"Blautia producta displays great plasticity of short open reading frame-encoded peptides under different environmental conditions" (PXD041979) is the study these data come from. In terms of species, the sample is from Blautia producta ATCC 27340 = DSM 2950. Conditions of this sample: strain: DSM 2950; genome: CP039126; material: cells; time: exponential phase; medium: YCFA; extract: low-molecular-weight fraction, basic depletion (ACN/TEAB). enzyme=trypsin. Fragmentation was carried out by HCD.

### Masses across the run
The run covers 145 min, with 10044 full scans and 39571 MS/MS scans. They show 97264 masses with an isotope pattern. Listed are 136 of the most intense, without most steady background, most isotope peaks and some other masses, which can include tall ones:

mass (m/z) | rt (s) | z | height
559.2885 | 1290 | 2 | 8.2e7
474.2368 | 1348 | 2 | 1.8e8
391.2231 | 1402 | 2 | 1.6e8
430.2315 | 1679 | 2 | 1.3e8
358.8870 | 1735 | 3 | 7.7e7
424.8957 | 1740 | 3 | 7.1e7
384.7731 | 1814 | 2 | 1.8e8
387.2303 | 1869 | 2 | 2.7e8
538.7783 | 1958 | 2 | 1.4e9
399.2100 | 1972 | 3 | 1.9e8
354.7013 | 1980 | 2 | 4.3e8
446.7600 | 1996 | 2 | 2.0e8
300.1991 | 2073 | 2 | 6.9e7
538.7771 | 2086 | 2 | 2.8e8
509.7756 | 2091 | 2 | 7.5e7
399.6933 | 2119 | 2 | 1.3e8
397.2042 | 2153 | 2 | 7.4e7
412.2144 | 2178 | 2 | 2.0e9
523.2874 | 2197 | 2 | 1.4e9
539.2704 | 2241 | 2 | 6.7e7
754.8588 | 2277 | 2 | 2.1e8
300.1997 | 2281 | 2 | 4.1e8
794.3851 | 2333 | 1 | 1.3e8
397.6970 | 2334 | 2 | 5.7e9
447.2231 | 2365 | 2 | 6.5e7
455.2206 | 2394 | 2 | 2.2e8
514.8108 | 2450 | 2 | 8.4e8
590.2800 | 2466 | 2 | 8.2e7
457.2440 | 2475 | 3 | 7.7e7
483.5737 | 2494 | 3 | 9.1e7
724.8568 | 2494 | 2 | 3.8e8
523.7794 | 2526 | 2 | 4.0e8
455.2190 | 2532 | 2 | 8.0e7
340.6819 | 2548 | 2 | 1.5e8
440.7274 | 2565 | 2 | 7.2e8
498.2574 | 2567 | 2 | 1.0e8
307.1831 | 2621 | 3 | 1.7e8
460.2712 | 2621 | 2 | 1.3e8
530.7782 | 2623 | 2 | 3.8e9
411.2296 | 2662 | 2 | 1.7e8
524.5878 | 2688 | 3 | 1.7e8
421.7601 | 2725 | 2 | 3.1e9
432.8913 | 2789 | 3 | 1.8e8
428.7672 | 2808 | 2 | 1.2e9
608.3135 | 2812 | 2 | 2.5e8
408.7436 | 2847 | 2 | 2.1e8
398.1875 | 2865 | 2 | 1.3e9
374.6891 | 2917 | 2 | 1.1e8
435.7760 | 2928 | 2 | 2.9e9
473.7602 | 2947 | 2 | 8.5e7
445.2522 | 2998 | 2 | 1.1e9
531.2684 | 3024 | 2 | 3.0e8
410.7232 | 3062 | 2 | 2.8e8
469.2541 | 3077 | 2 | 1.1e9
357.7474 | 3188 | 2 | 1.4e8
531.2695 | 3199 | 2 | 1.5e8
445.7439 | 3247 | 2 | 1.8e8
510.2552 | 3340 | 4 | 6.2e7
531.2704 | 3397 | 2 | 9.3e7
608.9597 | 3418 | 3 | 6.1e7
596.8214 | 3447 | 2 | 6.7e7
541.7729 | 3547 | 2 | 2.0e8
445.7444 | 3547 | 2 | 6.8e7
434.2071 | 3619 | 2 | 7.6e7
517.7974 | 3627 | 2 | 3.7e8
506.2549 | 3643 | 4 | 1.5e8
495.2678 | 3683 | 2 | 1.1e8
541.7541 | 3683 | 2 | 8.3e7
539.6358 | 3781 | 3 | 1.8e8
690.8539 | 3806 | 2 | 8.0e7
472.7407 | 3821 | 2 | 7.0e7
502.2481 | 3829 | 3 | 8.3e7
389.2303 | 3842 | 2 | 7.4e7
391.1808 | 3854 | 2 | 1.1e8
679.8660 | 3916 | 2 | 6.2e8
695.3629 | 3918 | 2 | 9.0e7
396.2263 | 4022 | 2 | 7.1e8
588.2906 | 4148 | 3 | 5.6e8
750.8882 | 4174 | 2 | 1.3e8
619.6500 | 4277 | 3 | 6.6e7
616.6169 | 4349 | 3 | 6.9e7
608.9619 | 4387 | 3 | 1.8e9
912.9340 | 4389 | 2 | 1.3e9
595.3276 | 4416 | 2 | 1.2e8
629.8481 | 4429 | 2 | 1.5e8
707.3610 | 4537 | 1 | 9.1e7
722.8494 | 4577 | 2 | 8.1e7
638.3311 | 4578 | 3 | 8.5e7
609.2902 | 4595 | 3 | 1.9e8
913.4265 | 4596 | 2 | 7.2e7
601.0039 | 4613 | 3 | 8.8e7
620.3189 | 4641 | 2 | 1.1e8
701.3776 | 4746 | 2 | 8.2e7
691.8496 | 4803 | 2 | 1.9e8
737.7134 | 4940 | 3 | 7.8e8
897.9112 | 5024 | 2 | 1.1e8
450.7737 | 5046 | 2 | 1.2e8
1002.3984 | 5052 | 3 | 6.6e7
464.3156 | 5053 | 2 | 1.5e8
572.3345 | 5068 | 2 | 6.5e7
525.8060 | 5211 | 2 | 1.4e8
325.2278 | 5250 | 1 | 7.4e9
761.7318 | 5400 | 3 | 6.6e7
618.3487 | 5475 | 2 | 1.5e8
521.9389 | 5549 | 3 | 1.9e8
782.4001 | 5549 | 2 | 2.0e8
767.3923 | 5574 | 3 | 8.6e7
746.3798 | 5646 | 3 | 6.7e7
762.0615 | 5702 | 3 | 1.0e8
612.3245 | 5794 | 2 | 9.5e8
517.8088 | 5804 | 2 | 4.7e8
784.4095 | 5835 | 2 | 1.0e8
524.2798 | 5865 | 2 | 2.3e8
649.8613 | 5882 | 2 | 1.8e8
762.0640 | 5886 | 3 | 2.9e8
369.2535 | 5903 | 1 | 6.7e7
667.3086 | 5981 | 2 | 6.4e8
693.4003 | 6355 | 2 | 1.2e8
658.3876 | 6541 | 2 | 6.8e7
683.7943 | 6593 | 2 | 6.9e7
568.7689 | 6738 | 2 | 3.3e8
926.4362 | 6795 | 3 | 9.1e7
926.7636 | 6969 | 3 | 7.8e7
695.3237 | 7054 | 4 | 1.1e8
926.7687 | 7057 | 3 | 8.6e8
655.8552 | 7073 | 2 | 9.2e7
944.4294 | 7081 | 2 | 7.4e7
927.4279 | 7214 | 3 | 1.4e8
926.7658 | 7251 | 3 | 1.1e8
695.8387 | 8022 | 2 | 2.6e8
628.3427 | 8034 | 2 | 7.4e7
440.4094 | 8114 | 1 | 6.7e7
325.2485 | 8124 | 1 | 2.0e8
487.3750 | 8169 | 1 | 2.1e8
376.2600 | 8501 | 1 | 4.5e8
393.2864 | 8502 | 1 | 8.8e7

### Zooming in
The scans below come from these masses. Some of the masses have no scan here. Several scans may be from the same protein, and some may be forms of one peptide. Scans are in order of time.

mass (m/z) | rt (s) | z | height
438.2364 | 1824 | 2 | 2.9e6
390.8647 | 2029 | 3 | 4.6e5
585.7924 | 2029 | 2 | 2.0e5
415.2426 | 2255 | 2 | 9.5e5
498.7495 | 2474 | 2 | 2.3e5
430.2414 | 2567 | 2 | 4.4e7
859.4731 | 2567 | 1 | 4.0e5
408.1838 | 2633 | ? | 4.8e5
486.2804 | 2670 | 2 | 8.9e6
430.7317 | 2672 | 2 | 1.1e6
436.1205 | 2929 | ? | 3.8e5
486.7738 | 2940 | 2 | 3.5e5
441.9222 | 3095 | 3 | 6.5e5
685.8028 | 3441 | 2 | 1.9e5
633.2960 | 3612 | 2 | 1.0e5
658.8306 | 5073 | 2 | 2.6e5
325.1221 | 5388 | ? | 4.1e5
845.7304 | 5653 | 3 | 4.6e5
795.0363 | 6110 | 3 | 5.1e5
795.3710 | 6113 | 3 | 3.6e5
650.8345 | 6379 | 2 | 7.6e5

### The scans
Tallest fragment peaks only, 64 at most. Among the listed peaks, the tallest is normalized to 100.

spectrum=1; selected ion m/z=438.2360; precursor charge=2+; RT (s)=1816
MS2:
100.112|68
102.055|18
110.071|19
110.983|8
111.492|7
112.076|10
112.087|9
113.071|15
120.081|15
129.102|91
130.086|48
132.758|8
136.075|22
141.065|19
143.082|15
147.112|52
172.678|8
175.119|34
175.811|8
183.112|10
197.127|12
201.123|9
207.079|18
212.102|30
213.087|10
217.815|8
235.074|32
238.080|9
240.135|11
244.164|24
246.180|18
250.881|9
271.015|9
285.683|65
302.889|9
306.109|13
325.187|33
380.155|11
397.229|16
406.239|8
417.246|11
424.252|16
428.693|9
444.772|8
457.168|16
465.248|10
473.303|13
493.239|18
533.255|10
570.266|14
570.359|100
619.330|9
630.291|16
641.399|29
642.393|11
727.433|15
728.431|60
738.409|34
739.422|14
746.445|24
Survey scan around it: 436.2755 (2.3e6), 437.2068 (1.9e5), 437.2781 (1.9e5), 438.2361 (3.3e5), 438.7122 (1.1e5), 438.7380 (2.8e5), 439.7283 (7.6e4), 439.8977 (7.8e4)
Potential peptides: {"M[+15.9949]SAPNLVK": 0.99}
Fragment matches: 129.102: y1-H2O; 130.086: y1-NH3; 147.112: y1; 207.079: a2; 235.074: b2; 246.180: y2; 285.683: y5++; 306.109: b3; 325.187: int. PNL; 406.239: precursor-CH4SO++; 424.252: int. PNLV; 473.303: y4; 570.359: y5; 630.291: b6; 641.399: y6; 728.431: y7

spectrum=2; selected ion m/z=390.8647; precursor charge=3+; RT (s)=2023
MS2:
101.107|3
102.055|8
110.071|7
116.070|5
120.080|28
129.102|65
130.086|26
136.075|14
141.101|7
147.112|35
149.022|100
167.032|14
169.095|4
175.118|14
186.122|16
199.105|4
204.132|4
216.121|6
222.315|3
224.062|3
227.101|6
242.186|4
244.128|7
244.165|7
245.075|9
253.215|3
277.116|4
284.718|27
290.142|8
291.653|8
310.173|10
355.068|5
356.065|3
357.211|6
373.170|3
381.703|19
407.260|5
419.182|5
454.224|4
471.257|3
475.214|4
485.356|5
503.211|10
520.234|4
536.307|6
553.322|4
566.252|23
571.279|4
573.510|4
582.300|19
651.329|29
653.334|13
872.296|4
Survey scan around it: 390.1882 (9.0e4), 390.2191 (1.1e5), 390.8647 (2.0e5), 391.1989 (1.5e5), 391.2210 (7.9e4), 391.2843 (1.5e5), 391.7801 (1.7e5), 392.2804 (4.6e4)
Potential peptides: {"KLDNENFYK": 0.95}
Fragment matches: 101.107: a1; 102.055: imm(E); 120.080: imm(F); 129.102: y1-H2O; 130.086: y1-NH3; 136.075: imm(Y); 147.112: y1; 242.186: b2; 291.653: b5-H2O++; 310.173: y2; 357.211: b3; 454.224: b4-NH3; 471.257: b4; 571.279: y4

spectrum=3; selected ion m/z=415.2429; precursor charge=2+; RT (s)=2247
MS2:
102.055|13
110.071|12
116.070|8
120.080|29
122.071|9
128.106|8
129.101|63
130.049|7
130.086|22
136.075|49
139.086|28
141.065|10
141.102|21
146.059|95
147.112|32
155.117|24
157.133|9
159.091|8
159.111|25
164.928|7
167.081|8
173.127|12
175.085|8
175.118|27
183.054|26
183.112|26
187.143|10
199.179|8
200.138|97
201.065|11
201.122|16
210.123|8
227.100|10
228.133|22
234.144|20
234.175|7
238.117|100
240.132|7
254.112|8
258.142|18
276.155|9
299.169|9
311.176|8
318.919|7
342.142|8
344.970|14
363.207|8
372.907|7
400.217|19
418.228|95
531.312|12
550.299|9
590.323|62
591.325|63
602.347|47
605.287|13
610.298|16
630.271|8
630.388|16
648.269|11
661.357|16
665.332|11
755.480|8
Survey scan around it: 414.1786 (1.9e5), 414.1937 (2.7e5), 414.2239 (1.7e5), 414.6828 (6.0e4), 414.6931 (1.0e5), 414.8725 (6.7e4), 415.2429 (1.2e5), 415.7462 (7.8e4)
Potential peptides: {"NIAIPSSK": 0.98}
Fragment matches: 129.101: y1-H2O; 130.086: y1-NH3; 147.112: y1; 200.138: a2; 210.123: b2-H2O; 228.133: b2; 234.144: y2; 299.169: b3; 400.217: y4-H2O; 418.228: y4; 531.312: y5; 602.347: y6

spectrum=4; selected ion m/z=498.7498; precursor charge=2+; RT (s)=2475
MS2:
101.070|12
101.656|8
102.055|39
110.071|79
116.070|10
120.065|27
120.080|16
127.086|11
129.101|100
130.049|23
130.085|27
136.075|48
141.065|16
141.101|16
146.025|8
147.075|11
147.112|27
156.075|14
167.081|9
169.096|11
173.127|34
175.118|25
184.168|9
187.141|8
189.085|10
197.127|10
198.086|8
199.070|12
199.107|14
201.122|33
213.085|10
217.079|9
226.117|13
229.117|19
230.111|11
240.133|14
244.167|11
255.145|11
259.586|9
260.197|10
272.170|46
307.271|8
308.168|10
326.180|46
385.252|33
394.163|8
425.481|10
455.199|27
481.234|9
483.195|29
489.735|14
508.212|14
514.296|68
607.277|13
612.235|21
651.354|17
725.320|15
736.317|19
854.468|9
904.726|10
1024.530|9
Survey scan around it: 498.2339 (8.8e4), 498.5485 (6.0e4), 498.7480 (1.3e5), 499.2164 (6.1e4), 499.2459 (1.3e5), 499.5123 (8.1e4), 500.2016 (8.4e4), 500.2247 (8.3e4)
Potential peptides: {"[-17.0265]-QAYHEIPR": 0.99}
Fragment matches: 101.070: imm(Q); 102.055: imm(E); 110.071: imm(H); 136.075: imm(Y); 175.118: y1; 255.145: y2-NH3; 272.170: y2; 326.180: y5++; 385.252: y3; 455.199: a4; 483.195: b4; 489.735: precursor-H2O++; 514.296: y4; 612.235: b5; 651.354: y5; 725.320: b6

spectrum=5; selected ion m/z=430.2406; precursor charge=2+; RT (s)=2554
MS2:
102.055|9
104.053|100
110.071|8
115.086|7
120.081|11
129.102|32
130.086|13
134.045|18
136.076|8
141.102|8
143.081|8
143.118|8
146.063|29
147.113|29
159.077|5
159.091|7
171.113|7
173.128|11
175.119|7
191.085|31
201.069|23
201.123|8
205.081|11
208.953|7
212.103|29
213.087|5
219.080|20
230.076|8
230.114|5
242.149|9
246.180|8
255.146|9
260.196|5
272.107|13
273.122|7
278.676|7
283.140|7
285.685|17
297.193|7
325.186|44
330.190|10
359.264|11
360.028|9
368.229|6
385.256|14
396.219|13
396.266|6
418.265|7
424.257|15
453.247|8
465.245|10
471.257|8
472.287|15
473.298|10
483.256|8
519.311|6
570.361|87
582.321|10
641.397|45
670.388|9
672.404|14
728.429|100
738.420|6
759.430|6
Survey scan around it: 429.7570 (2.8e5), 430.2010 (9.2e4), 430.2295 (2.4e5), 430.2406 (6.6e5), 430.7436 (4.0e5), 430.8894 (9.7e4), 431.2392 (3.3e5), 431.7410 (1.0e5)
Compared with scan 1, this peptide measures about 15.99 Da lighter. The peaks in common include that scan's y1, y2, y5, y5++, y6 and y7. Moved by the same mass: that scan's b2 to 219.080.
Potential peptides: {"MSAPNLVK": 0.99}
Fragment matches: 104.053: imm(M); 129.102: y1-H2O; 130.086: y1-NH3; 147.113: y1; 159.077: int. SA; 191.085: a2; 201.069: b2-H2O; 212.103: int. PN; 219.080: b2; 246.180: y2; 272.107: b3-H2O; 283.140: int. APN; 285.685: y5++; 325.186: int. PNL; 359.264: y3; 424.257: int. PNLV; 570.361: y5; 641.397: y6; 728.429: y7

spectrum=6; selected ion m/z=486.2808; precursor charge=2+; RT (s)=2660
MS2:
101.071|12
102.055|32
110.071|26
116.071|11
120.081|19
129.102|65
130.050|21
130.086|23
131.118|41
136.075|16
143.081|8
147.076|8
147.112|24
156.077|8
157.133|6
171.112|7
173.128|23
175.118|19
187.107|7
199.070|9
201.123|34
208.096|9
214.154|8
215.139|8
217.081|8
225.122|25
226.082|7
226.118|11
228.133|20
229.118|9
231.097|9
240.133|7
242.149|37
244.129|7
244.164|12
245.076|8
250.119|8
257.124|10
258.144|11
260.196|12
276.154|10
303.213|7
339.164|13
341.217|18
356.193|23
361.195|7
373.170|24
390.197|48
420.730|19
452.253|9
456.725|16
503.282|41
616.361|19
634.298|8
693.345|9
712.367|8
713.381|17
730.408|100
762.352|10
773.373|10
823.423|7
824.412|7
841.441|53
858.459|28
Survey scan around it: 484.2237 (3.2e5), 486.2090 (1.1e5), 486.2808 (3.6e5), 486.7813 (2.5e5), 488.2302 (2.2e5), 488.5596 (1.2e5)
Potential peptides: {"IQNLLNEK": 0.99}
Fragment matches: 101.071: imm(Q); 102.055: imm(E); 129.102: y1-H2O; 130.086: y1-NH3; 147.112: y1; 214.154: a2; 225.122: b2-NH3; 228.133: int. NL; 242.149: b2; 258.144: y2-H2O; 276.154: y2; 339.164: b3-NH3; 341.217: int. NLL; 356.193: b3; 373.170: y3-NH3; 390.197: y3; 420.730: y7-H2O++; 452.253: b4-NH3; 503.282: y4; 616.361: y5; 713.381: y6-NH3; 730.408: y6; 841.441: y7-NH3; 858.459: y7

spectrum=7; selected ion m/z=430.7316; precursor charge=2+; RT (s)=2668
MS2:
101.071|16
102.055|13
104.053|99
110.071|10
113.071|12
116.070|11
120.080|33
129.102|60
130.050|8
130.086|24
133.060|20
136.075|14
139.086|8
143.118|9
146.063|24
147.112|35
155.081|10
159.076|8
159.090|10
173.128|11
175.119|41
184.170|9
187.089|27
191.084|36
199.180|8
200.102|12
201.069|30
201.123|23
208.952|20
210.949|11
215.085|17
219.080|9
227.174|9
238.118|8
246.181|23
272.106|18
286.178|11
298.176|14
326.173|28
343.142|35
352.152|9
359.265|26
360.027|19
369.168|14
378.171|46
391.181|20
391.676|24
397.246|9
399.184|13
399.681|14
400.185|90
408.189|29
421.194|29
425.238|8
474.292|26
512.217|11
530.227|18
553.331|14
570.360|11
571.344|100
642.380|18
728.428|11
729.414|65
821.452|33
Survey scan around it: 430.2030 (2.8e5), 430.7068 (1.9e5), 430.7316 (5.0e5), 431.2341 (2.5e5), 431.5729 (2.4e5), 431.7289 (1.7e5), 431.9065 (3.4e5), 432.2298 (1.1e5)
Relative to scan 5, this peptide measures about 0.98 Da heavier. Recurring here: that scan's b2, y1, y2 and y3. Shifted by that mass, divided by the ion's charge: that scan's y5 to 571.344, y5++ to 286.178, y6 to 642.380, y7 to 729.414.
Potential peptides: {"MSAPN[+0.9840]LVK": 0.99}
Fragment matches: 104.053: imm(M); 129.102: y1-H2O; 130.086: y1-NH3; 147.112: y1; 191.084: a2; 201.069: b2-H2O; 219.080: b2; 246.181: y2; 272.106: b3-H2O; 286.178: y5++; 326.173: int. PN[+0.9840]L; 359.265: y3; 425.238: int. PN[+0.9840]LV; 474.292: y4; 571.344: y5; 642.380: y6; 729.414: y7

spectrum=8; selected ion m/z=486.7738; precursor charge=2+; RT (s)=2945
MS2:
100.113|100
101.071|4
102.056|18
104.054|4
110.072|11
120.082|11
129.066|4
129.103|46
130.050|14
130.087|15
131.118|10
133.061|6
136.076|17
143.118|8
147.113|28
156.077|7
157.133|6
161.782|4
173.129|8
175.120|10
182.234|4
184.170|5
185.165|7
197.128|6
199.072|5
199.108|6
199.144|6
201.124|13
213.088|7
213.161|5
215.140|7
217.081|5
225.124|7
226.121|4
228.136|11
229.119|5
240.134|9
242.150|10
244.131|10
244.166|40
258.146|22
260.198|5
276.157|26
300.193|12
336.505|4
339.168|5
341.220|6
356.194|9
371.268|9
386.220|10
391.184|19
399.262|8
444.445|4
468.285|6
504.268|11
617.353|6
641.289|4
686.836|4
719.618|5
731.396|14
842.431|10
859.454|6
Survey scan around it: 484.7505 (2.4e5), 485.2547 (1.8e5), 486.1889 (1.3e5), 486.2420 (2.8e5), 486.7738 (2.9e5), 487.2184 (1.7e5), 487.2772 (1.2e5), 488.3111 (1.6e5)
Against scan 6, this peptide measures about 0.99 Da heavier. The peaks in common include scan 6's b2, b3, y1 and y2. Shifted by that mass: that scan's y3 to 391.184, y4 to 504.268, y5 to 617.353, y6 to 731.396, y7 to 859.454.
Potential peptides: {"IQNLLN[+0.9840]EK": 0.99}
Fragment matches: 101.071: imm(Q); 102.056: imm(E); 129.103: y1-H2O; 130.087: y1-NH3; 147.113: y1; 225.124: b2-NH3; 242.150: b2; 258.146: y2-H2O; 276.157: y2; 339.168: b3-NH3; 341.220: int. NLL; 356.194: b3; 391.184: y3; 504.268: y4; 617.353: y5; 731.396: y6; 842.431: y7-NH3; 859.454: y7

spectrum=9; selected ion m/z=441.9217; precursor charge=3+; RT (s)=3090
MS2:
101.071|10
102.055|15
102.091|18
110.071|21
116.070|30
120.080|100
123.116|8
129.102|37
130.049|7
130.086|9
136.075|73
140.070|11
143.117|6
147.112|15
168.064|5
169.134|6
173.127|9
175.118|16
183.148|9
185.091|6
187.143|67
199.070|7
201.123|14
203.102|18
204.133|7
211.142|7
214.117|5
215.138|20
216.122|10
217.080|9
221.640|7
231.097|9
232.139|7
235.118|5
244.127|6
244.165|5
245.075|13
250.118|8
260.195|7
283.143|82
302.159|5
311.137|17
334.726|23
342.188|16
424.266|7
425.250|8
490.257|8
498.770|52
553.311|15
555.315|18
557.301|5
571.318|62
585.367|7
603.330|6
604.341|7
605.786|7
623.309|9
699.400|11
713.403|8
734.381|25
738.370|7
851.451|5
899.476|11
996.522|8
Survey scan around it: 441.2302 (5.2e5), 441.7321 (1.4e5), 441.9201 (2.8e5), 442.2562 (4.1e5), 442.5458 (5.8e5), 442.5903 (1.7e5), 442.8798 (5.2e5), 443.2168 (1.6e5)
Potential peptides: {"TILPWRPQQGK": 0.99}
Fragment matches: 101.071: imm(Q); 129.102: y1-H2O; 130.086: y1-NH3; 147.112: y1; 187.143: a2; 204.133: y2; 215.138: b2; 490.257: y8-NH3++; 498.770: y8++; 555.315: y9++; 557.301: y5; 713.403: y6; 899.476: y7

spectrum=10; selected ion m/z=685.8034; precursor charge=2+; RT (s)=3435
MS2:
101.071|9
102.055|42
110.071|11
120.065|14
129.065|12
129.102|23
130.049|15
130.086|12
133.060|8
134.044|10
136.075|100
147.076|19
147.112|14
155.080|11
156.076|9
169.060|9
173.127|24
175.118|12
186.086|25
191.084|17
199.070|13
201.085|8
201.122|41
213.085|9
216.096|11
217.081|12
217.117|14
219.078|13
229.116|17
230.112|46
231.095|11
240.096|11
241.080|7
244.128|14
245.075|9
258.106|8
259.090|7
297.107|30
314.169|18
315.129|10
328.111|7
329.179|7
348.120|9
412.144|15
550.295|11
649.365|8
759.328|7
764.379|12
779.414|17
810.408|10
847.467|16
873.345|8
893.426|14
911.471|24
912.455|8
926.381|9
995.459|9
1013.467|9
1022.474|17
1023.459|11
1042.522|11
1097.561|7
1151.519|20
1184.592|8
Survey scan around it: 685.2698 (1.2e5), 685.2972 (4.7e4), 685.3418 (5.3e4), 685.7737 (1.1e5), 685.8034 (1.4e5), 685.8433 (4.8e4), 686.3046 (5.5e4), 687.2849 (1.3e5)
Potential peptides: {"M[+15.9949]AEEEDVEFVR via the M+1 peak": 0.90}
Fragment matches: 102.055: imm(E); 155.080: b2-CH4SO; 175.118: y1; 191.084: a2; 219.078: b2; 348.120: b3; 550.295: y4; 649.365: y5; 764.379: y6; 893.426: y7; 1022.474: y8; 1151.519: y9

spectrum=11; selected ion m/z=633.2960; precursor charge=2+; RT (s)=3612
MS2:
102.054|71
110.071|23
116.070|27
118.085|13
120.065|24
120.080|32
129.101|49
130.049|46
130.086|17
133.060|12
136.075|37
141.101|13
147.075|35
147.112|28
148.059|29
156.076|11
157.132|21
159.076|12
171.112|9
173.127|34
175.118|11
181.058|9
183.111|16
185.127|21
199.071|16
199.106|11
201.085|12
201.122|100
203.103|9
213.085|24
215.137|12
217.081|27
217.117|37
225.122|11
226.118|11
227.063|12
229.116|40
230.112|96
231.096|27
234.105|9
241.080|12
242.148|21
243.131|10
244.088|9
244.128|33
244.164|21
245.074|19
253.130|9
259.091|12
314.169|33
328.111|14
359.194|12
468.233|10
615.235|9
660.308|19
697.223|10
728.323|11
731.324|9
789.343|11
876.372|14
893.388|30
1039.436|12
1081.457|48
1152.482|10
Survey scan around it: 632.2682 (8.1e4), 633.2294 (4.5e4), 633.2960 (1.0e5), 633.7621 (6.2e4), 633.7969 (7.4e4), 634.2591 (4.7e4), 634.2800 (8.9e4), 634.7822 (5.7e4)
Potential peptides: {"LAGMSQEDWTK": 0.85}
Fragment matches: 102.054: imm(E); 129.101: y1-H2O; 130.086: y1-NH3; 147.112: y1; 157.132: a2; 185.127: b2; 242.148: b3; 789.343: y6-NH3; 876.372: y7-NH3; 893.388: y7; 1081.457: y9; 1152.482: y10

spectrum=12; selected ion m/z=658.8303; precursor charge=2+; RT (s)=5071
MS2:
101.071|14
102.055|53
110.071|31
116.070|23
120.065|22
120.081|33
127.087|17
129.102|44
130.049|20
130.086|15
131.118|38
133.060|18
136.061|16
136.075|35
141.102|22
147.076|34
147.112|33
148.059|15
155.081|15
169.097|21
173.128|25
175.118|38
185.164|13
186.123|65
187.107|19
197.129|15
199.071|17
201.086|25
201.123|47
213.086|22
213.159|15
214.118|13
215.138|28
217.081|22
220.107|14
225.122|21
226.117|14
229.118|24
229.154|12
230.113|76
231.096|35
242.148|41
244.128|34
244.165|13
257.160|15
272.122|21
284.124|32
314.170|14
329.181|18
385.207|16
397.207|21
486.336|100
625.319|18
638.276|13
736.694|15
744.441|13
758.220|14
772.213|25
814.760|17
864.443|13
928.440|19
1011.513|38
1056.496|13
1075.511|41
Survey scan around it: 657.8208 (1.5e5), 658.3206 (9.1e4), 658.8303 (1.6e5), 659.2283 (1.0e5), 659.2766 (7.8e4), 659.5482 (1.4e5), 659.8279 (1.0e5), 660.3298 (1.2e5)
Potential peptides: {"LQFTDM[+15.9949]FGTLK": 0.90}
Fragment matches: 101.071: imm(Q); 120.081: imm(F); 129.102: y1-H2O; 130.086: y1-NH3; 147.112: y1; 225.122: b2-NH3; 242.148: b2; 864.443: y8-CH4SO; 928.440: y8; 1011.513: y9-CH4SO; 1075.511: y9

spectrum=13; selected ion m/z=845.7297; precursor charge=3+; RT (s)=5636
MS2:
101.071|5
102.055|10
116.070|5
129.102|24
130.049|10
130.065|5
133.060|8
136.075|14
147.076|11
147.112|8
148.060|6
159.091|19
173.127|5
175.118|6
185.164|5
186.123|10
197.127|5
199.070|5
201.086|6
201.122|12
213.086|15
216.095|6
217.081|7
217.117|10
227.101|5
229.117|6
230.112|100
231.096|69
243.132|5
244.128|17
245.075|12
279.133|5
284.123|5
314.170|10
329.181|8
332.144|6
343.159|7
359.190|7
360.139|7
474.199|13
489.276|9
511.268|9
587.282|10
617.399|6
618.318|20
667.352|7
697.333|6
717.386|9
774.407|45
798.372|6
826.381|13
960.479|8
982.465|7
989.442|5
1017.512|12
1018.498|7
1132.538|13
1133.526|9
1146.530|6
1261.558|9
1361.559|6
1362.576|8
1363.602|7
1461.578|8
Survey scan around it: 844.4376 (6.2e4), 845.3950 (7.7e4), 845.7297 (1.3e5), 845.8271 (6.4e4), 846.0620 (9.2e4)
Potential peptides: {"GVPYHIWEYQEN[+0.9840]GWGVETNVR via the M+1 peak": 0.90}
Fragment matches: 101.071: imm(Q); 102.055: imm(E); 129.102: a2; 136.075: imm(Y); 159.091: imm(W); 175.118: y1; 489.276: y4; 511.268: int. PYHI; 618.318: y5; 667.352: b6; 717.386: y6; 774.407: y7; 826.381: y20+++; 960.479: y8; 982.465: b8; 1017.512: y9; 1132.538: y10

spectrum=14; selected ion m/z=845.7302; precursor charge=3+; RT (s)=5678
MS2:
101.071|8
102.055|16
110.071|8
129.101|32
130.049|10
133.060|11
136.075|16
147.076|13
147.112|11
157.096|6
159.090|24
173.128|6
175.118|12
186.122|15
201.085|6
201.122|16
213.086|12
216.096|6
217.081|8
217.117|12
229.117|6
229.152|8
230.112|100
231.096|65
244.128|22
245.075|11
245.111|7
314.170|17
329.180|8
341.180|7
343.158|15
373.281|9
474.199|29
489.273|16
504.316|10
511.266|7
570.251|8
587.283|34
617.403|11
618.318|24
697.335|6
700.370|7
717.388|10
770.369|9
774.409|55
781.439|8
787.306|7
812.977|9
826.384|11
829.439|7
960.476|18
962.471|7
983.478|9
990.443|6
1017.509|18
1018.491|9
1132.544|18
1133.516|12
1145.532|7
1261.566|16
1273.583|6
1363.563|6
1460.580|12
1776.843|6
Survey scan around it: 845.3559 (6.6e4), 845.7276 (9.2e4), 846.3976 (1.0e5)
Potential peptides: {"GVPYHIWEYQEN[+0.9840]GWGVETNVR via the M+1 peak": 0.90}
Fragment matches: 101.071: imm(Q); 102.055: imm(E); 110.071: imm(H); 129.101: a2; 136.075: imm(Y); 157.096: b2; 159.090: imm(W); 175.118: y1; 489.273: y4; 511.266: int. PYHI; 618.318: y5; 700.370: y6-NH3; 717.388: y6; 774.409: y7; 826.384: y20+++; 960.476: y8; 1017.509: y9; 1132.544: y10; 1145.532: b9; 1261.566: y11; 1273.583: b10

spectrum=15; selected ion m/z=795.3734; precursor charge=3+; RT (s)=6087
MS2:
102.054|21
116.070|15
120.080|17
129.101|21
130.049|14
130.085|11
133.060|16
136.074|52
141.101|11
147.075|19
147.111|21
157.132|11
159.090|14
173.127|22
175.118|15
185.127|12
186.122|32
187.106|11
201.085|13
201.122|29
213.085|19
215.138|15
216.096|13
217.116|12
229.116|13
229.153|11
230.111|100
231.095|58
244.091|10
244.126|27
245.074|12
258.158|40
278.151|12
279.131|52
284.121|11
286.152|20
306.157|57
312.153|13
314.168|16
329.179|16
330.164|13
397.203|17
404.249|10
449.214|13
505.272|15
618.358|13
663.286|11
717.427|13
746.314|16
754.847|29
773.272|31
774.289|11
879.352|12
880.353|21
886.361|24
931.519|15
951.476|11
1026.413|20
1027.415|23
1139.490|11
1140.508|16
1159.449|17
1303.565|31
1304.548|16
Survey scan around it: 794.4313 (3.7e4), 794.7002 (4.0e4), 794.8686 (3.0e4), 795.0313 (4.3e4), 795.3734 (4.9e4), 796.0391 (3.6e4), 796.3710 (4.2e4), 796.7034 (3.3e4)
Potential peptides: {"HGGYNEDITGDYEDVVIQVMK via the M+2 peak": 0.90}
Fragment matches: 102.054: imm(E); 129.101: y1-H2O; 130.085: y1-NH3; 136.074: imm(Y); 147.111: y1; 278.151: y2; 312.153: int. DIT-H2O; 314.168: int. DVV; 330.164: int. DIT; 505.272: y4; 618.358: y5; 717.427: y6; 773.272: b7; 886.361: b8; 931.519: y8; 1026.413: b10-H2O; 1027.415: b10-H2O isotope; 1159.449: b11

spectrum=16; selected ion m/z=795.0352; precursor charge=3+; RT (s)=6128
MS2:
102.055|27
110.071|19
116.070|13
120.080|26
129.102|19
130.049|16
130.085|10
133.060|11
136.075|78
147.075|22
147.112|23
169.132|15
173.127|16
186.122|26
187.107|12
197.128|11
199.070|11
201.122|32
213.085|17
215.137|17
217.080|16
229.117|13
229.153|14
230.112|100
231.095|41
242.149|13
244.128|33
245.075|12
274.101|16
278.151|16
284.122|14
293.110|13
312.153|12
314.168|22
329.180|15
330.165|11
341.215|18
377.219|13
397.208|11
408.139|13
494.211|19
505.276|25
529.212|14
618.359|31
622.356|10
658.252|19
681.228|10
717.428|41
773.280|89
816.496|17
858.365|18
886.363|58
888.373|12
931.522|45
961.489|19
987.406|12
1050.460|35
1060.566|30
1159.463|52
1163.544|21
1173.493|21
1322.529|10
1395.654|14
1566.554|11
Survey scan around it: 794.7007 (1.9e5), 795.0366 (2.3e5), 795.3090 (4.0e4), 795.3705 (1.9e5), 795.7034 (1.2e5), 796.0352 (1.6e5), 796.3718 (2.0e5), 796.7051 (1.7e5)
Potential peptides: {"HGGYNEDITGDYEDVVIQVMK via the M+1 peak": 0.99}
Fragment matches: 102.055: imm(E); 110.071: imm(H); 129.102: y1-H2O; 130.085: y1-NH3; 136.075: imm(Y); 147.112: y1; 197.128: int. IT-H2O; 201.122: int. DI-CO; 215.137: int. IT; 217.080: int. ED-CO; 229.117: int. DI; 242.149: int. IQ; 245.075: int. ED; 274.101: int. TGD; 278.151: y2; 293.110: int. YE; 312.153: int. DIT-H2O; 314.168: int. DVV; 330.165: int. DIT; 341.215: int. VIQ; 377.219: y3; 408.139: int. DYE; 494.211: b9++; 505.276: y4; 529.212: b5; 618.359: y5; 658.252: b6; 717.428: y6; 773.280: b7; 816.496: y7; 858.365: a8; 886.363: b8; 931.522: y8; 987.406: b9; 1060.566: y9; 1159.463: b11; 1322.529: b12

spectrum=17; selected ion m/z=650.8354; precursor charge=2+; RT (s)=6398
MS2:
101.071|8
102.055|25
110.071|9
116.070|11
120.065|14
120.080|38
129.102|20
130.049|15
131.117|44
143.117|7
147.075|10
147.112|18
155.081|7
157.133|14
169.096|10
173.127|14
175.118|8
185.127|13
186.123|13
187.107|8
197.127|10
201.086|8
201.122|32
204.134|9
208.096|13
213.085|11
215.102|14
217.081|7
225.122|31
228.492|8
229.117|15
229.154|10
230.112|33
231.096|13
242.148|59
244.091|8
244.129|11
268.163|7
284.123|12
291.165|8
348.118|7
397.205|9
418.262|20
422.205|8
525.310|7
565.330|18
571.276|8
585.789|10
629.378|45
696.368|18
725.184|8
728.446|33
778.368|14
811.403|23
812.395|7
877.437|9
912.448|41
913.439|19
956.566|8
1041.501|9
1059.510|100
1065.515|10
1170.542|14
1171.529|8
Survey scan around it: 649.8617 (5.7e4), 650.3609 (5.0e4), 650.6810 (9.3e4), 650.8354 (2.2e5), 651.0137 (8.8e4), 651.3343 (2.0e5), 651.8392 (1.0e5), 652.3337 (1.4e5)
Compared with scan 12, this peptide measures about 15.99 Da lighter. Recurring here: that scan's b2 and y1. Shifted by that mass: scan 12's y8 to 912.448, y9 to 1059.510.
Potential peptides: {"LQFTDMFGTLK": 0.99}
Fragment matches: 101.071: imm(Q); 120.080: imm(F); 129.102: y1-H2O; 147.112: y1; 225.122: b2-NH3; 242.148: b2; 348.118: int. TDM; 418.262: y4; 565.330: y5; 696.368: y6; 811.403: y7; 912.448: y8; 1041.501: y9-H2O; 1059.510: y9; 1170.542: y10-NH3

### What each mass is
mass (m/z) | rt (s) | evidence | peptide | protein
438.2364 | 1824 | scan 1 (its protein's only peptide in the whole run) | M[+15.9949]SAPNLVK | rpmF (rests on one peptide)
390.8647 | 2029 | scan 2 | KLDNENFYK | TIGR04076 family protein (A0ABX6J848)
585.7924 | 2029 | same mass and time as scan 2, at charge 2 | KLDNENFYK | TIGR04076 family protein (A0ABX6J848)
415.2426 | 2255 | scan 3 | NIAIPSSK | glnA
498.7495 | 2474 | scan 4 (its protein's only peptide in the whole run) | [-17.0265]-QAYHEIPR | ATP-binding protein (A0ABX6JAN7) (rests on one peptide)
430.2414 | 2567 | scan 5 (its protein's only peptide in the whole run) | MSAPNLVK | rpmF (rests on one peptide)
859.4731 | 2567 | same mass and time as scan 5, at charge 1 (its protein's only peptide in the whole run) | MSAPNLVK | rpmF (rests on one peptide)
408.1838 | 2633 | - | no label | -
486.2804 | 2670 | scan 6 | IQNLLNEK | Kinase (A0ABX6J4P7)
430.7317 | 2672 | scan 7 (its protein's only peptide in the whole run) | MSAPN[+0.9840]LVK | rpmF (rests on one peptide)
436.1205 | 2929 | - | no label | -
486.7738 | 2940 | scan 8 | IQNLLN[+0.9840]EK | Kinase (A0ABX6J4P7)
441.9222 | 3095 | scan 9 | TILPWRPQQGK | glnA
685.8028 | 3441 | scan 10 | M[+15.9949]AEEEDVEFVR via the M+1 peak | glnA
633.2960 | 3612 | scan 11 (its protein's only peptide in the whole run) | LAGMSQEDWTK | MerR family transcriptional regulator (A0ABX6JA55) (rests on one peptide)
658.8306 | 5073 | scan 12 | LQFTDM[+15.9949]FGTLK | glnA
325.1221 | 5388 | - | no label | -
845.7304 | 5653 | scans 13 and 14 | GVPYHIWEYQEN[+0.9840]GWGVETNVR via the M+1 peak | Kinase (A0ABX6J4P7)
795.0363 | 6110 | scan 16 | HGGYNEDITGDYEDVVIQVMK via the M+1 peak | Kinase (A0ABX6J4P7)
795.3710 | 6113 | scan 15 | HGGYNEDITGDYEDVVIQVMK via the M+2 peak | Kinase (A0ABX6J4P7)
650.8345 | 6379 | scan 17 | LQFTDMFGTLK | glnA

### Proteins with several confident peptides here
- Scans 3, 9, 10, 12 and 17: 4 peptides of Glutamine synthetase (glnA, A0ABX6J968). These scans cover residues 12-41 and 78-88 of its 443 residues.
- Scans 6, 8, 13, 14, 15 and 16: 3 peptides of Kinase (GXM18_06005, A0ABX6J4P7). These scans cover residues 6-13 and 34-75 of its 77 residues.